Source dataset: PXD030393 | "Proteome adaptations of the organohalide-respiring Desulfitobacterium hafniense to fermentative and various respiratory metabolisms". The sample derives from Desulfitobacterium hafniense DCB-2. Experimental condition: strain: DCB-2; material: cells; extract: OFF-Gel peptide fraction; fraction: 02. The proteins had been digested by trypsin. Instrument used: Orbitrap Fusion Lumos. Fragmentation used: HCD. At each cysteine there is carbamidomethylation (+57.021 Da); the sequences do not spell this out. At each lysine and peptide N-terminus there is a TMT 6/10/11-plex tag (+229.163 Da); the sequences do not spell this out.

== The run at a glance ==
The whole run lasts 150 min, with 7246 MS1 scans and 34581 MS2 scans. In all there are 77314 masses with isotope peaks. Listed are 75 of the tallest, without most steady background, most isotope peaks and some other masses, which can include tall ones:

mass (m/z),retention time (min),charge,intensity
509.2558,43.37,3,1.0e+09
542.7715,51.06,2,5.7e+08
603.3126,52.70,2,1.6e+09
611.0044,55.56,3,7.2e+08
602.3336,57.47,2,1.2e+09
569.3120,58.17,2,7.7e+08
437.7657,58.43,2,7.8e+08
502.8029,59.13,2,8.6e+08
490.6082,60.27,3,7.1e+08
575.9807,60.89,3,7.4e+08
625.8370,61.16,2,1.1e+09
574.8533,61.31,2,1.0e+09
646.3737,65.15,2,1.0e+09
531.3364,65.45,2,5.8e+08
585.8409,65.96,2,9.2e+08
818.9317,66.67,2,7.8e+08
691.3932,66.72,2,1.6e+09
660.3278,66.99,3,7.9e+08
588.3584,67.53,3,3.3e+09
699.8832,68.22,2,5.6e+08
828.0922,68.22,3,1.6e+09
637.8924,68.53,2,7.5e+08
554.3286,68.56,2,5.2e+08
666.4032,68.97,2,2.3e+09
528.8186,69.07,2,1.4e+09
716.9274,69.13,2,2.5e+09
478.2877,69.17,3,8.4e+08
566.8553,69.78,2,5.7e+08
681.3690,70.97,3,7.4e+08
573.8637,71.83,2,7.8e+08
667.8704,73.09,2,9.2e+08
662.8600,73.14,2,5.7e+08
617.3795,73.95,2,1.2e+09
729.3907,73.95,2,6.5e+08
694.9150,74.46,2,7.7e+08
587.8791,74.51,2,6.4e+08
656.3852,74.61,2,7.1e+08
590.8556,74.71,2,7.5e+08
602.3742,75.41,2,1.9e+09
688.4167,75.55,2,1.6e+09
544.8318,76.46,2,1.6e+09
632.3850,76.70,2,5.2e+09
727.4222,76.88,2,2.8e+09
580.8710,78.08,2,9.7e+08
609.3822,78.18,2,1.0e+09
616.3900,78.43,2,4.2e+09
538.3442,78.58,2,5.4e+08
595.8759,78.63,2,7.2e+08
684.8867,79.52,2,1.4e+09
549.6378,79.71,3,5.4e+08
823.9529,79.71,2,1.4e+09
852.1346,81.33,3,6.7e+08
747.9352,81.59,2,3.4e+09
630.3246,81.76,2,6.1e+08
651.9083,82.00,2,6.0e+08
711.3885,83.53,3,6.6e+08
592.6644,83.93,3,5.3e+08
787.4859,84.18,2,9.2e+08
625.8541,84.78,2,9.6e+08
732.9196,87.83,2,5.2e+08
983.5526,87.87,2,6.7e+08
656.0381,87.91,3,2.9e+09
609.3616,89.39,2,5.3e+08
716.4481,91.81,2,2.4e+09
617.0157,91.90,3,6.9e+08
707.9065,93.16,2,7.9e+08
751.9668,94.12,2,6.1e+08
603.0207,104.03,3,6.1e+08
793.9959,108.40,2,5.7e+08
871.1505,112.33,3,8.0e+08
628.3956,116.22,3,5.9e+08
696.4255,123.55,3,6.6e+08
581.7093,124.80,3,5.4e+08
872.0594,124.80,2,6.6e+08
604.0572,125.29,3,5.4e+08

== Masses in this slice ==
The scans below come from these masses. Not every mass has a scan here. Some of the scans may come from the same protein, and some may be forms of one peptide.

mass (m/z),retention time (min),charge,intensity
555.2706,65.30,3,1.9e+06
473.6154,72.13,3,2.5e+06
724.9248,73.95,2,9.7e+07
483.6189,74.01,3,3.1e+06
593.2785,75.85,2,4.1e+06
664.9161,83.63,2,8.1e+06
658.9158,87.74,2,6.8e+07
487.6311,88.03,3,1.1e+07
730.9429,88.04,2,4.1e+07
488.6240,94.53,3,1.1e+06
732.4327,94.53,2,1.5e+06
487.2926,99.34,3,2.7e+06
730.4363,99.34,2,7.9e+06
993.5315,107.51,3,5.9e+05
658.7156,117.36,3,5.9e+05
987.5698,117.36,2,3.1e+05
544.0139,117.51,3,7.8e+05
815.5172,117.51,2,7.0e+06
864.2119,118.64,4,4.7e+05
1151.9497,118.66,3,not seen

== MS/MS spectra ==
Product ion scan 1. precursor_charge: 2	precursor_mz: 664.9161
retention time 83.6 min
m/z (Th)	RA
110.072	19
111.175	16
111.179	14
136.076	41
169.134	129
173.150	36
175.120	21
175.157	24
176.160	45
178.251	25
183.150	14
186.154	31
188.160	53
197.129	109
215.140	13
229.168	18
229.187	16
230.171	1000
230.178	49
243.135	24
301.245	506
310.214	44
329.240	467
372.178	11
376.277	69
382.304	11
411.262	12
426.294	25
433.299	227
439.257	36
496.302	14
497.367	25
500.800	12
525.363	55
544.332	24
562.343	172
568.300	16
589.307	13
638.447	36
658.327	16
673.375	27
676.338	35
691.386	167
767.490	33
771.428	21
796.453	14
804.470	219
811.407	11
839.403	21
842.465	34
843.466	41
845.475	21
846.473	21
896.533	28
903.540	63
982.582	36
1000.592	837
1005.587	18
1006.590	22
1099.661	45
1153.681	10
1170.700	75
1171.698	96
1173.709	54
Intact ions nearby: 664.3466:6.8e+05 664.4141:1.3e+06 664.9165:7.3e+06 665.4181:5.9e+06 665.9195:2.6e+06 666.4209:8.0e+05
Likeliest peptide: VPVLEEGK, probability 99%
From: Polynucleotide adenylyltransferase region (Dhaf_3428, B8FPL4)
Matched peaks:
- 169.134: int. PV-28
- 197.129: int. PV
- 215.140: int. LE-28
- 230.171: intact tag
- 243.135: int. LE
- 301.245: a1
- 310.214: int. PVL
- 329.240: b1
- 372.178: int. LEE
- 376.277: y1
- 426.294: b2
- 433.299: y2
- 439.257: int. PVLE
- 497.367: a3
- 500.800: y7^2+
- 525.363: b3
- 544.332: y3-18
- 562.343: y3
- 568.300: int. PVLEE
- 638.447: b4
- 673.375: y4-18
- 691.386: y4
- 767.490: b5
- 804.470: y5
- 896.533: b6
- 903.540: y6
- 982.582: y7-18
- 1000.592: y7

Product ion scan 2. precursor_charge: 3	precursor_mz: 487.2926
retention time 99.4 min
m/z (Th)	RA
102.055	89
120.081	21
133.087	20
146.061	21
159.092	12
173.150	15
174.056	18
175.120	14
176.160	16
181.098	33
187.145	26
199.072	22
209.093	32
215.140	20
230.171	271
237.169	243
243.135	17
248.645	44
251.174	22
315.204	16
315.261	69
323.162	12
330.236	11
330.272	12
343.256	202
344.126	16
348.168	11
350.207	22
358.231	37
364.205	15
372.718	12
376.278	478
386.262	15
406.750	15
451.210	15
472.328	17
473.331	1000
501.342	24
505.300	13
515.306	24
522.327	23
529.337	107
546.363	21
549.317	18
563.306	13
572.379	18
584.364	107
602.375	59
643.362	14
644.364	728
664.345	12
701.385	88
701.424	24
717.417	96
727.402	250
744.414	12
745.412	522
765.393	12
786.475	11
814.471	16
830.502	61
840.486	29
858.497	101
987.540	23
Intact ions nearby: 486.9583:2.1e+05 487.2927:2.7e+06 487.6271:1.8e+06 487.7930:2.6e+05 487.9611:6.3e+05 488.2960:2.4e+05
Likeliest peptide: LWDTLEPK, probability 99%
From: Molybdenum ABC transporter, periplasmic molybdate-binding protein (Dhaf_4560, B8FWR3)
Matched peaks:
- 102.055: E immonium
- 159.092: W immonium
- 187.145: int. TL-28
- 215.140: int. TL
- 230.171: intact tag
- 237.169: y2^2+
- 243.135: int. LE
- 315.261: a1
- 343.256: b1
- 358.231: y4^2+
- 376.278: y1
- 473.331: y2
- 501.342: a2
- 529.337: b2
- 584.364: y3-18
- 602.375: y3
- 644.364: b3
- 717.417: a4
- 727.402: b4-18
- 745.412: b4
- 830.502: a5
- 840.486: b5-18
- 858.497: b5
- 987.540: b6

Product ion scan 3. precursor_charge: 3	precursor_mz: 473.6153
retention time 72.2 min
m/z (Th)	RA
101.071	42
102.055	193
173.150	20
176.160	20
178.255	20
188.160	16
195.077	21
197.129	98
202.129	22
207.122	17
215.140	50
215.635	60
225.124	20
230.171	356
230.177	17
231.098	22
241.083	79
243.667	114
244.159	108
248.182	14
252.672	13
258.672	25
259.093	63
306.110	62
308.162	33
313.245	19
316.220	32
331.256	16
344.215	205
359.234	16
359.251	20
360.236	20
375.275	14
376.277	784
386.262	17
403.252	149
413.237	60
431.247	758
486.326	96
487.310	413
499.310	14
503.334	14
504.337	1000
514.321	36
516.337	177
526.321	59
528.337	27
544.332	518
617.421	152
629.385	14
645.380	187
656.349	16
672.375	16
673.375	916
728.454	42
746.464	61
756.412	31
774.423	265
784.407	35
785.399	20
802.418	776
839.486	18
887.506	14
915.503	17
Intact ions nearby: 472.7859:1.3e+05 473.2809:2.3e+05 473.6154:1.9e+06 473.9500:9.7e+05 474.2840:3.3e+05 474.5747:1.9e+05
Likeliest peptide: NSLEEIQK, probability 98%
From: Molybdenum ABC transporter, periplasmic molybdate-binding protein (Dhaf_4560, B8FWR3)
Matched peaks:
- 101.071: Q immonium
- 102.055: E immonium
- 230.171: intact tag
- 231.098: int. EE-28
- 241.083: int. EE-18
- 244.159: y2-17^2+
- 252.672: y2^2+
- 259.093: int. EE
- 316.220: a1
- 344.215: b1
- 359.251: y1-17
- 376.277: y1
- 403.252: a2
- 413.237: b2-18
- 431.247: b2
- 486.326: y2-18
- 487.310: y2-17
- 504.337: y2
- 516.337: a3
- 526.321: b3-18
- 544.332: b3
- 617.421: y3
- 645.380: a4
- 656.349: b4-17
- 673.375: b4
- 728.454: y4-18
- 746.464: y4
- 774.423: a5
- 784.407: b5-18
- 785.399: b5-17
- 802.418: b5
- 887.506: a6
- 915.503: b6

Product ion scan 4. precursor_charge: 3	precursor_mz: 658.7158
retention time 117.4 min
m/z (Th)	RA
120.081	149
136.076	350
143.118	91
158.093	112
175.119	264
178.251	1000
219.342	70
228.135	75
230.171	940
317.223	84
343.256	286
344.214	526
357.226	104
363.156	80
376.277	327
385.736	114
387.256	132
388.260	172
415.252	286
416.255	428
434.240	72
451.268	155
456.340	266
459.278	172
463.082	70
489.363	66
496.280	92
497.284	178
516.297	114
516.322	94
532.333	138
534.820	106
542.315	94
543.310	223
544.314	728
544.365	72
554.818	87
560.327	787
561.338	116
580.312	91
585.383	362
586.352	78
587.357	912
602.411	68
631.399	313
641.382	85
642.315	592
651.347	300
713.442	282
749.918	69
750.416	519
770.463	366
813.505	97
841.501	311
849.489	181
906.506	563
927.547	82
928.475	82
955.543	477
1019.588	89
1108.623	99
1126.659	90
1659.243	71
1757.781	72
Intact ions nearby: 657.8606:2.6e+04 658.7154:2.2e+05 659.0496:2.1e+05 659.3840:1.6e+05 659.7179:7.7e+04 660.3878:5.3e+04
Likeliest peptide: LLEQGANLGVVAEYLR, probability 99%
From: Polynucleotide adenylyltransferase region (Dhaf_3428, B8FPL4)
Matched peaks:
- 136.076: Y immonium
- 158.093: y1-17
- 175.119: y1
- 230.171: intact tag
- 343.256: b1
- 434.240: y3-17
- 451.268: y3
- 456.340: b2
- 580.312: y4
- 585.383: b3
- 651.347: y5
- 713.442: b4
- 750.416: y6
- 770.463: b5
- 813.505: a6
- 841.501: b6
- 849.489: y7
- 906.506: y8
- 927.547: a7
- 955.543: b7
- 1019.588: y9
- 1108.623: b9-17

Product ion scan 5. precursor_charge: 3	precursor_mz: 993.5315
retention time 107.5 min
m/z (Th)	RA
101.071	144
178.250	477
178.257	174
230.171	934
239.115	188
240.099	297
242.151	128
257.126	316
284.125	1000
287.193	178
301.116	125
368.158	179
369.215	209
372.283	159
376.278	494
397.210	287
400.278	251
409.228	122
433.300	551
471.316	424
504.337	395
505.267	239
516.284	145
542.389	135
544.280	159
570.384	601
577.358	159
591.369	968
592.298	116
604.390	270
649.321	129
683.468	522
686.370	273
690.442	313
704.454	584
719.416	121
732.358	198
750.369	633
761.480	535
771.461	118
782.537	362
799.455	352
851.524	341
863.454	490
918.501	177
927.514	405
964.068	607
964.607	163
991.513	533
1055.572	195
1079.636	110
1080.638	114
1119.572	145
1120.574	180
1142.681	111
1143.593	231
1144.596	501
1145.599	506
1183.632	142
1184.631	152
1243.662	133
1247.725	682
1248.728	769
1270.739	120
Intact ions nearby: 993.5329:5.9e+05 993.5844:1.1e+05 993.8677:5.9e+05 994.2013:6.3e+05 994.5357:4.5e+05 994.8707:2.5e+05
Likeliest peptide: M(ox)GASGTLQQQIENGAPADLFISAGK, probability 99%
From: Molybdenum ABC transporter, periplasmic molybdate-binding protein (Dhaf_4560, B8FWR3)
Matched peaks:
- 101.071: Q immonium
- 230.171: intact tag
- 284.125: int. PAD
- 301.116: int. ENG
- 376.278: y1
- 397.210: int. PADL
- 433.300: y2
- 504.337: y3
- 505.267: b3
- 544.280: int. PADLF
- 591.369: y4
- 592.298: b4
- 649.321: b5
- 686.370: b6-64
- 704.454: y5
- 732.358: b6-18
- 750.369: b6
- 799.455: b7-64
- 851.524: y6
- 863.454: b7
- 927.514: b8-64
- 964.607: y7
- 991.513: b8
- 1055.572: b9-64
- 1079.636: y8
- 1080.638: y8 isotope
- 1119.572: b9
- 1120.574: b9 isotope
- 1183.632: b10-64
- 1184.631: b10-64 isotope
- 1247.725: y10
- 1248.728: y10 isotope

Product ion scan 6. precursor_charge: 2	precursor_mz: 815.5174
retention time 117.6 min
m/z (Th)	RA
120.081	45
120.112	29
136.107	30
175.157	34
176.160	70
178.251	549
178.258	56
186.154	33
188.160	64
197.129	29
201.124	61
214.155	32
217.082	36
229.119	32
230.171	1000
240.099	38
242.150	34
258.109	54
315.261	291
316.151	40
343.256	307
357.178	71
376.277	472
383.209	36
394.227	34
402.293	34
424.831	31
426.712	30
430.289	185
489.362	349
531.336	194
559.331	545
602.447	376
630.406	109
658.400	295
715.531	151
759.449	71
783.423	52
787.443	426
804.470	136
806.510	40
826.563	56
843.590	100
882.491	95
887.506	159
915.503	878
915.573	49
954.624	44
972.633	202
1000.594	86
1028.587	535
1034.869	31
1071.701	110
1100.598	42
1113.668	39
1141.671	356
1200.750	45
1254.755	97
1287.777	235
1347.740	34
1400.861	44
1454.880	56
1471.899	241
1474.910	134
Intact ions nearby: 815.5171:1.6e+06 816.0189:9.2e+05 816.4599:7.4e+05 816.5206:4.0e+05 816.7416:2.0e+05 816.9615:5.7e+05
Likeliest peptide: LSEVEQILLK, probability 99%
From: Polynucleotide adenylyltransferase region (Dhaf_3428, B8FPL4)
Matched peaks:
- 201.124: int. EV-28
- 214.155: int. QI-28
- 217.082: int. SE
- 229.119: int. EV
- 230.171: intact tag
- 240.099: int. EQ-18
- 242.150: int. QI
- 258.109: int. EQ
- 315.261: a1
- 316.151: int. SEV
- 343.256: b1
- 357.178: int. VEQ
- 376.277: y1
- 402.293: a2
- 430.289: b2
- 489.362: y2
- 531.336: a3
- 559.331: b3
- 602.447: y3
- 630.406: a4
- 658.400: b4
- 715.531: y4
- 759.449: a5
- 787.443: b5
- 806.510: parent-18^2+
- 826.563: y5-17
- 843.590: y5
- 887.506: a6
- 915.503: b6
- 954.624: y6-18
- 972.633: y6
- 1000.594: a7
- 1028.587: b7
- 1071.701: y7
- 1141.671: b8
- 1200.750: y8
- 1254.755: b9
- 1287.777: y9

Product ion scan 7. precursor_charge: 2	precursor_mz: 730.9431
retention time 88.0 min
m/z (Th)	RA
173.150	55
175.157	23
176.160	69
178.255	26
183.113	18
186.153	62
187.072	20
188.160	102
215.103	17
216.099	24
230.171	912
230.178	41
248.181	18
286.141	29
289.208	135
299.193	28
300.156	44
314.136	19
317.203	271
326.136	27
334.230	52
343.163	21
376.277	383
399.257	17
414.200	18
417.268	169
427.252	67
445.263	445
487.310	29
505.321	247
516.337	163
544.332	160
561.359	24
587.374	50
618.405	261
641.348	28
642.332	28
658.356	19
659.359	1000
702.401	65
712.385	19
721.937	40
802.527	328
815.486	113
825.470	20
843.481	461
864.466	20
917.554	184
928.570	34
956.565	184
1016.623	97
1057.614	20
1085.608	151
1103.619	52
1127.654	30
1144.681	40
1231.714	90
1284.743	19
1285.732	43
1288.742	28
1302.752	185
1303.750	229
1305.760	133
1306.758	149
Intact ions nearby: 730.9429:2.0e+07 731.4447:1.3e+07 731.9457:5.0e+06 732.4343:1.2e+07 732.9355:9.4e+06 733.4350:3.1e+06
Likeliest peptide: SQVDALLEK, probability 99%
From: Molybdenum ABC transporter, periplasmic molybdate-binding protein (Dhaf_4560, B8FWR3)
Matched peaks:
- 187.072: int. DA
- 215.103: int. VD
- 230.171: intact tag
- 286.141: int. VDA
- 289.208: a1
- 300.156: int. DAL
- 317.203: b1
- 343.163: int. QVD
- 376.277: y1
- 414.200: int. QVDA
- 417.268: a2
- 427.252: b2-18
- 445.263: b2
- 487.310: y2-18
- 505.321: y2
- 516.337: a3
- 544.332: b3
- 618.405: y3
- 641.348: b4-18
- 642.332: b4-17
- 659.359: b4
- 712.385: b5-18
- 721.937: parent-18^2+
- 802.527: y5
- 815.486: a6
- 825.470: b6-18
- 843.481: b6
- 917.554: y6
- 928.570: a7
- 956.565: b7
- 1016.623: y7
- 1057.614: a8
- 1085.608: b8
- 1127.654: y8-17
- 1144.681: y8

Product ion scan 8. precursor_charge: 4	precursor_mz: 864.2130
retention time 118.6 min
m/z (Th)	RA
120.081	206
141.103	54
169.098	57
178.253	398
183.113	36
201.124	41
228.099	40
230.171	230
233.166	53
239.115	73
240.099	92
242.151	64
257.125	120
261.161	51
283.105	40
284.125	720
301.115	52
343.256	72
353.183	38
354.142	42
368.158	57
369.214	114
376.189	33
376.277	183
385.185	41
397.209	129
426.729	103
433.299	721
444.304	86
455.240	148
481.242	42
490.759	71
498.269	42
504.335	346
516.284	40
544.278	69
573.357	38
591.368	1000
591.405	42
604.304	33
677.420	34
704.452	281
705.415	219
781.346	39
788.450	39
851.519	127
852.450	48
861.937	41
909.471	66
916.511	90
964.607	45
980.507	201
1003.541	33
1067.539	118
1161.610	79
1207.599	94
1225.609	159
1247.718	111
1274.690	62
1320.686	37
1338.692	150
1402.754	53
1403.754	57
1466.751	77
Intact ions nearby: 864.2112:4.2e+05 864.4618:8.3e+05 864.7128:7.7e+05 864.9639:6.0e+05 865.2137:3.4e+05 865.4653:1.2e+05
Relative to scan 5, this peptide measures about 475.25 Da heavier. The peaks in common include scan 5's y1, y2, y3, y5, y6, y7 and y10. Shifted by that mass: that scan's b3 to 980.507 (b7 here), b4 to 1067.539 (b8 here), b6 to 1225.609 (b10 here), b7 to 1338.692 (b11 here), b8 to 1466.751 (b12 here).
Likeliest peptide: LTFNM(ox)GASGTLQQQIENGAPADLFISAGK, probability 99%
From: Molybdenum ABC transporter, periplasmic molybdate-binding protein (Dhaf_4560, B8FWR3)
Matched peaks:
- 120.081: F immonium
- 141.103: int. AP-28
- 169.098: int. AP
- 183.113: int. IS-18
- 201.124: int. IS
- 230.171: intact tag
- 233.166: int. LF-28
- 242.151: int. LQ
- 257.125: int. QQ
- 261.161: int. LF
- 283.105: int. ENG-18
- 284.125: int. PAD
- 301.115: int. ENG
- 343.256: b1
- 376.189: int. DLF
- 376.277: y1
- 385.185: int. QQQ
- 397.209: int. PADL
- 433.299: y2
- 444.304: b2
- 498.269: int. LQQQ
- 504.335: y3
- 544.278: int. PADLF
- 573.357: b3-18
- 591.368: b3
- 677.420: a4
- 704.452: y5
- 705.415: b4
- 788.450: b5-64
- 851.519: y6
- 852.450: b5
- 909.471: b6
- 916.511: b7-64
- 964.607: y7
- 980.507: b7
- 1003.541: b8-64
- 1067.539: b8
- 1161.610: b10-64
- 1207.599: b10-18
- 1225.609: b10
- 1247.718: y10
- 1274.690: b11-64
- 1320.686: b11-18
- 1338.692: b11
- 1402.754: b12-64
- 1403.754: b12-64 isotope
- 1466.751: b12

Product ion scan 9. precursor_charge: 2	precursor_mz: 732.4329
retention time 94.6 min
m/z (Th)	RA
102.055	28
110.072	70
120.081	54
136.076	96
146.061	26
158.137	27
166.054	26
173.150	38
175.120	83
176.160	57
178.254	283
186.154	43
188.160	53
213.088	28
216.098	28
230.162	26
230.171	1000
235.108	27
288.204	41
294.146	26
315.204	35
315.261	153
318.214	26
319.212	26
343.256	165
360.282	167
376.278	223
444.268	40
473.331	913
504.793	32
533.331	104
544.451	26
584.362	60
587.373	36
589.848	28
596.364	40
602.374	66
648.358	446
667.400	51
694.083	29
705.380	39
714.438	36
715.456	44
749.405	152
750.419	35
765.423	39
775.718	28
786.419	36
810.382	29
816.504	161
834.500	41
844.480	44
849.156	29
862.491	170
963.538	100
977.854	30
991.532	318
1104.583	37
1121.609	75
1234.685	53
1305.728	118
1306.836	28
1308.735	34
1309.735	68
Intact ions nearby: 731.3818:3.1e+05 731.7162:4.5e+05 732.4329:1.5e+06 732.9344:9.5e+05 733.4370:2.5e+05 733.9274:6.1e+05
Compared with scan 2, the neutral mass is about 4.00 Da heavier. Recurring here: scan 2's b1, y1, y2 and y3. Shifted by that mass: that scan's b2 to 533.331, b3 to 648.358, b4 to 749.405, b5 to 862.491, b6 to 991.532.
Likeliest peptide: LW(kyn)DTLEPK, probability 90%
From: Molybdenum ABC transporter, periplasmic molybdate-binding protein (Dhaf_4560, B8FWR3)
Matched peaks:
- 102.055: E immonium
- 230.171: intact tag
- 315.261: a1
- 343.256: b1
- 376.278: y1
- 473.331: y2
- 533.331: b2
- 584.362: y3-18
- 602.374: y3
- 648.358: b3
- 715.456: y4
- 749.405: b4
- 816.504: y5
- 834.500: a5
- 844.480: b5-18
- 862.491: b5
- 963.538: a6
- 991.532: b6
- 1104.583: y7-17
- 1121.609: y7

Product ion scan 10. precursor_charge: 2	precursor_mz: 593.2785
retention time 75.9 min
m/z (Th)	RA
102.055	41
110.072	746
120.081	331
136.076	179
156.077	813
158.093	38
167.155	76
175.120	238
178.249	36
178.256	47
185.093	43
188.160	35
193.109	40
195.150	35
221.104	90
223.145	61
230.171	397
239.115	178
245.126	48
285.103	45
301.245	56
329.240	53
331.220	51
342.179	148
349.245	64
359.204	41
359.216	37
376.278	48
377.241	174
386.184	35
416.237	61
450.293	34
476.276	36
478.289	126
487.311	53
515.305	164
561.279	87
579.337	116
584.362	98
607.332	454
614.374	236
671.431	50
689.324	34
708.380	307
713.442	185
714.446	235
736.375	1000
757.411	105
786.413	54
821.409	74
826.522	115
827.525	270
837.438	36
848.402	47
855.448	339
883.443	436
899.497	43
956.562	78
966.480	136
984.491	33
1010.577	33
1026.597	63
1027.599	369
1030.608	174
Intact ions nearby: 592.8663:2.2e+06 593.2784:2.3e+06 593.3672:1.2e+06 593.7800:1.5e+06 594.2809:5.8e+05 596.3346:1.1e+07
Likeliest peptide: FTEEFM(ox)H, probability 99%
From: Polynucleotide adenylyltransferase region (Dhaf_3428, B8FPL4)
Matched peaks:
- 102.055: E immonium
- 110.072: H immonium
- 120.081: F immonium
- 156.077: y1
- 230.171: intact tag
- 239.115: y2-64
- 285.103: y2-18
- 349.245: a1
- 377.241: b1
- 386.184: y3-64
- 450.293: a2
- 478.289: b2
- 561.279: parent-64^2+
- 579.337: a3
- 607.332: b3
- 708.380: a4
- 736.375: b4
- 855.448: a5
- 883.443: b5
- 966.480: b6-64

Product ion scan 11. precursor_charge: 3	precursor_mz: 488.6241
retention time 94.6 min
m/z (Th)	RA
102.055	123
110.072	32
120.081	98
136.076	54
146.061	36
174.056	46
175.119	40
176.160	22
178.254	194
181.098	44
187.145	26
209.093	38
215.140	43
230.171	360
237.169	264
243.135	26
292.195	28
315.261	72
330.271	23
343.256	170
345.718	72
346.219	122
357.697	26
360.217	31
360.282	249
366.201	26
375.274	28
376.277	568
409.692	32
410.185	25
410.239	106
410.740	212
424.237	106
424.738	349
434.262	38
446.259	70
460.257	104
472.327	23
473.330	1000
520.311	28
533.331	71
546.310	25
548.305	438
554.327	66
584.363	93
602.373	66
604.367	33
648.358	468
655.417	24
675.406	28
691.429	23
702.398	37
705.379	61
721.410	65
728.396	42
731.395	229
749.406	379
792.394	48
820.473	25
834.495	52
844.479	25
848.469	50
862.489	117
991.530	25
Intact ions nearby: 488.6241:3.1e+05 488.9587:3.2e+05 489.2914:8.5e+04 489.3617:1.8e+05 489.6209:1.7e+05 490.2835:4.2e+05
The same neutral mass as scan 9, at another charge and at about the same time. Shared peaks include scan 9's b2, b3, b4, b5, b6, y1, y2 and y3.
Likeliest peptide: LW(kyn)DTLEPK, probability 90%
From: Molybdenum ABC transporter, periplasmic molybdate-binding protein (Dhaf_4560, B8FWR3)
Matched peaks:
- 102.055: E immonium
- 187.145: int. TL-28
- 215.140: int. TL
- 230.171: intact tag
- 237.169: y2^2+
- 243.135: int. LE
- 315.261: a1
- 343.256: b1
- 376.277: y1
- 473.330: y2
- 533.331: b2
- 584.363: y3-18
- 602.373: y3
- 648.358: b3
- 721.410: a4
- 731.395: b4-18
- 749.406: b4
- 834.495: a5
- 844.479: b5-18
- 862.489: b5
- 991.530: b6

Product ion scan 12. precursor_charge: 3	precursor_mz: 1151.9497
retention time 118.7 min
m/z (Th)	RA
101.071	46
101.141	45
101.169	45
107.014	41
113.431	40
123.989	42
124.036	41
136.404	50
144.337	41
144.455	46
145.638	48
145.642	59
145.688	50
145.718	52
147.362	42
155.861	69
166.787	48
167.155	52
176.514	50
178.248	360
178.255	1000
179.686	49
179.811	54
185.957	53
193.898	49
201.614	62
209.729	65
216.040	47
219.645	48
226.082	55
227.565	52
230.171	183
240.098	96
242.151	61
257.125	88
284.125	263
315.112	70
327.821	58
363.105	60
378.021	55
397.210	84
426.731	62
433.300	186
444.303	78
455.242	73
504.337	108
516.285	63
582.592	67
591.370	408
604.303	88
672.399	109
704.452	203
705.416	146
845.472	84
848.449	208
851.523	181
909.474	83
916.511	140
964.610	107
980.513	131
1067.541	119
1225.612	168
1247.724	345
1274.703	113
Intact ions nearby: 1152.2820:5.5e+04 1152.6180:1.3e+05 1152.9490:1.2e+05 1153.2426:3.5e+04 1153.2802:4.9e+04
Same neutral mass as scan 8, at another charge and at about the same time. Shared peaks include scan 8's b8, b10, y2, y3, y5, y6, y7 and y10.
Likeliest peptide: LTFNM(ox)GASGTLQQQIENGAPADLFISAGK, probability 90%
From: Molybdenum ABC transporter, periplasmic molybdate-binding protein (Dhaf_4560, B8FWR3)
Matched peaks:
- 101.071: Q immonium
- 230.171: intact tag
- 284.125: int. PAD
- 397.210: int. PADL
- 433.300: y2
- 444.303: b2
- 504.337: y3
- 591.370: b3
- 704.452: y5
- 705.416: b4
- 845.472: b6-64
- 851.523: y6
- 909.474: b6
- 916.511: b7-64
- 964.610: y7
- 980.513: b7
- 1067.541: b8
- 1225.612: b10
- 1247.724: y10
- 1274.703: b11-64

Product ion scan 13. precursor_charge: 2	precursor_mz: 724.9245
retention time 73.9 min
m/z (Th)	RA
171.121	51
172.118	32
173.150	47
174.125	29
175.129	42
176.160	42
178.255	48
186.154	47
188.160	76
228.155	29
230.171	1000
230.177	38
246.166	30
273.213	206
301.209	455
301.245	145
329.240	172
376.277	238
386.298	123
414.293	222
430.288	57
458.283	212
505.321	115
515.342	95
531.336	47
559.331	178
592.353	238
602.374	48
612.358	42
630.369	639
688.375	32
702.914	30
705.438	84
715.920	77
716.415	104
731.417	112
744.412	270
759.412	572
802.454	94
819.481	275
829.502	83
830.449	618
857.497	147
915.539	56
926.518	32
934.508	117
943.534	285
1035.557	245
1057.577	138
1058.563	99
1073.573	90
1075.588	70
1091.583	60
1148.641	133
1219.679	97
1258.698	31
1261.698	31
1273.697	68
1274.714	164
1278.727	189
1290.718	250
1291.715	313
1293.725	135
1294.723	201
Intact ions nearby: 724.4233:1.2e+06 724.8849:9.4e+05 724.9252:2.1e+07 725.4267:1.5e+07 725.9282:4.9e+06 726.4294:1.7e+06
Likeliest peptide: AITDNLSEK, probability 99%
From: Ribosomal silencing factor RsfS (rsfS, B8FUR4)
Matched peaks:
- 230.171: intact tag
- 273.213: a1
- 301.209: b1
- 376.277: y1
- 386.298: a2
- 414.293: b2
- 505.321: y2
- 515.342: b3
- 592.353: y3
- 602.374: a4
- 612.358: b4-18
- 630.369: b4
- 705.438: y4
- 715.920: parent-18^2+
- 716.415: parent-17^2+
- 744.412: b5
- 802.454: y5-17
- 819.481: y5
- 829.502: a6
- 857.497: b6
- 926.518: b7-18
- 934.508: y6
- 1035.557: y7
- 1073.573: b8
- 1148.641: y8

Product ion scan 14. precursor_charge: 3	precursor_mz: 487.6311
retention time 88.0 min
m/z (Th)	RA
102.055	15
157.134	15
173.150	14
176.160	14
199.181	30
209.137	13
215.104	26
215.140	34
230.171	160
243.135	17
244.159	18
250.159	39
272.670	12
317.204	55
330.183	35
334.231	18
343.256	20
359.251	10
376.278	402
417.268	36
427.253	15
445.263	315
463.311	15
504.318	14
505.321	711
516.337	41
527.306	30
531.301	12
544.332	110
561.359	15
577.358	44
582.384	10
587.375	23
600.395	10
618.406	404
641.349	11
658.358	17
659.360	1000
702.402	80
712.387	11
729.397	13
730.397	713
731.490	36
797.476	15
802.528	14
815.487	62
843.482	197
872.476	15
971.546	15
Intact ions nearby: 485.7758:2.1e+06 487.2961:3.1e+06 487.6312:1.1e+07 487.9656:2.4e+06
Same neutral mass as scan 7, in a different charge state and at about the same time. Shared peaks include scan 7's b2, b3, b4, b6, y1, y2, y3 and y5.
Likeliest peptide: SQVDALLEK, probability 99%
From: Molybdenum ABC transporter, periplasmic molybdate-binding protein (Dhaf_4560, B8FWR3)
Matched peaks:
- 102.055: E immonium
- 215.104: int. VD
- 215.140: int. LE-28
- 230.171: intact tag
- 243.135: int. LE
- 244.159: y2-18^2+
- 317.204: b1
- 359.251: y1-17
- 376.278: y1
- 417.268: a2
- 427.253: b2-18
- 445.263: b2
- 505.321: y2
- 516.337: a3
- 527.306: b3-17
- 544.332: b3
- 600.395: y3-18
- 618.406: y3
- 641.349: b4-18
- 659.360: b4
- 702.402: a5
- 712.387: b5-18
- 730.397: b5
- 731.490: y4
- 802.528: y5
- 815.487: a6
- 843.482: b6

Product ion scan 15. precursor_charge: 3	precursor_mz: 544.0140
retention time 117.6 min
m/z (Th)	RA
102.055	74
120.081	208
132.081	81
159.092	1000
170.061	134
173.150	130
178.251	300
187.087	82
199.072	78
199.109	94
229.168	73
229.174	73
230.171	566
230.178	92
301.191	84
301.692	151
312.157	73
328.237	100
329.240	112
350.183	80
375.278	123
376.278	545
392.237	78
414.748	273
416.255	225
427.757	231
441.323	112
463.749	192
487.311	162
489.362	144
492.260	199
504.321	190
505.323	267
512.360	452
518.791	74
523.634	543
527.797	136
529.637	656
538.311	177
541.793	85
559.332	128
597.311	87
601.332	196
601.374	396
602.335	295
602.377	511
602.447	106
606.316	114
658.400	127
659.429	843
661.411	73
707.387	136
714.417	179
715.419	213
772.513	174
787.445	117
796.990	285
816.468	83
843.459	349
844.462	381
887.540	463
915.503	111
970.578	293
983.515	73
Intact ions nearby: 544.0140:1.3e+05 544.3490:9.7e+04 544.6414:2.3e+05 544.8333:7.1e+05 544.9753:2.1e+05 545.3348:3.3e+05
Same neutral mass as scan 6, in a different charge state and at about the same time. Shared peaks include scan 6's b3, b4, b5, b6, y1, y2 and y3.
Likeliest peptide: LSEVEQILLK, probability 90%
From: Polynucleotide adenylyltransferase region (Dhaf_3428, B8FPL4)
Matched peaks:
- 102.055: E immonium
- 230.171: intact tag
- 376.278: y1
- 489.362: y2
- 559.332: b3
- 602.447: y3
- 658.400: b4
- 787.445: b5
- 915.503: b6

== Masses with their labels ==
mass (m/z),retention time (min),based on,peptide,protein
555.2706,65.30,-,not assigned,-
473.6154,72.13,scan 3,NSLEEIQK,"Molybdenum ABC transporter, periplasmic molybdate-binding protein (B8FWR3)"
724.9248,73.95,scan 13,AITDNLSEK,rsfS
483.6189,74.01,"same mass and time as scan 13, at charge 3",AITDNLSEK,rsfS
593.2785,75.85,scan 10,FTEEFM(ox)H,Polynucleotide adenylyltransferase region (B8FPL4)
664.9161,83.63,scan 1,VPVLEEGK,Polynucleotide adenylyltransferase region (B8FPL4)
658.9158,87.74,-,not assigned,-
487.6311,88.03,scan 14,SQVDALLEK,"Molybdenum ABC transporter, periplasmic molybdate-binding protein (B8FWR3)"
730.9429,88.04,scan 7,SQVDALLEK,"Molybdenum ABC transporter, periplasmic molybdate-binding protein (B8FWR3)"
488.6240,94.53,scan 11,LW(kyn)DTLEPK,"Molybdenum ABC transporter, periplasmic molybdate-binding protein (B8FWR3)"
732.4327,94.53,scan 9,LW(kyn)DTLEPK,"Molybdenum ABC transporter, periplasmic molybdate-binding protein (B8FWR3)"
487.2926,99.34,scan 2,LWDTLEPK,"Molybdenum ABC transporter, periplasmic molybdate-binding protein (B8FWR3)"
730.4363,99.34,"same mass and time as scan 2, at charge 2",LWDTLEPK,"Molybdenum ABC transporter, periplasmic molybdate-binding protein (B8FWR3)"
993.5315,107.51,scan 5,M(ox)GASGTLQQQIENGAPADLFISAGK,"Molybdenum ABC transporter, periplasmic molybdate-binding protein (B8FWR3)"
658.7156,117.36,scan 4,LLEQGANLGVVAEYLR,Polynucleotide adenylyltransferase region (B8FPL4)
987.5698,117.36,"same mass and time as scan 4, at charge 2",LLEQGANLGVVAEYLR,Polynucleotide adenylyltransferase region (B8FPL4)
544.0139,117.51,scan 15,LSEVEQILLK,Polynucleotide adenylyltransferase region (B8FPL4)
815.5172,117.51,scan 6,LSEVEQILLK,Polynucleotide adenylyltransferase region (B8FPL4)
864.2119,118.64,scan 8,LTFNM(ox)GASGTLQQQIENGAPADLFISAGK,"Molybdenum ABC transporter, periplasmic molybdate-binding protein (B8FWR3)"
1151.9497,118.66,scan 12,LTFNM(ox)GASGTLQQQIENGAPADLFISAGK,"Molybdenum ABC transporter, periplasmic molybdate-binding protein (B8FWR3)"

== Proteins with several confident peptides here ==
- Scans 1, 4, 6, 10 and 15: 4 peptides of Polynucleotide adenylyltransferase region (Dhaf_3428, B8FPL4). These scans cover residues 165-180, 324-333, 401-408 and 655-661 of its 873 residues.
- Scans 2, 3, 5, 7, 8, 9, 11, 12 and 14: 5 peptides of Molybdenum ABC transporter, periplasmic molybdate-binding protein (Dhaf_4560, B8FWR3). These scans cover residues 61-68, 79-116 and 180-187 of its 279 residues.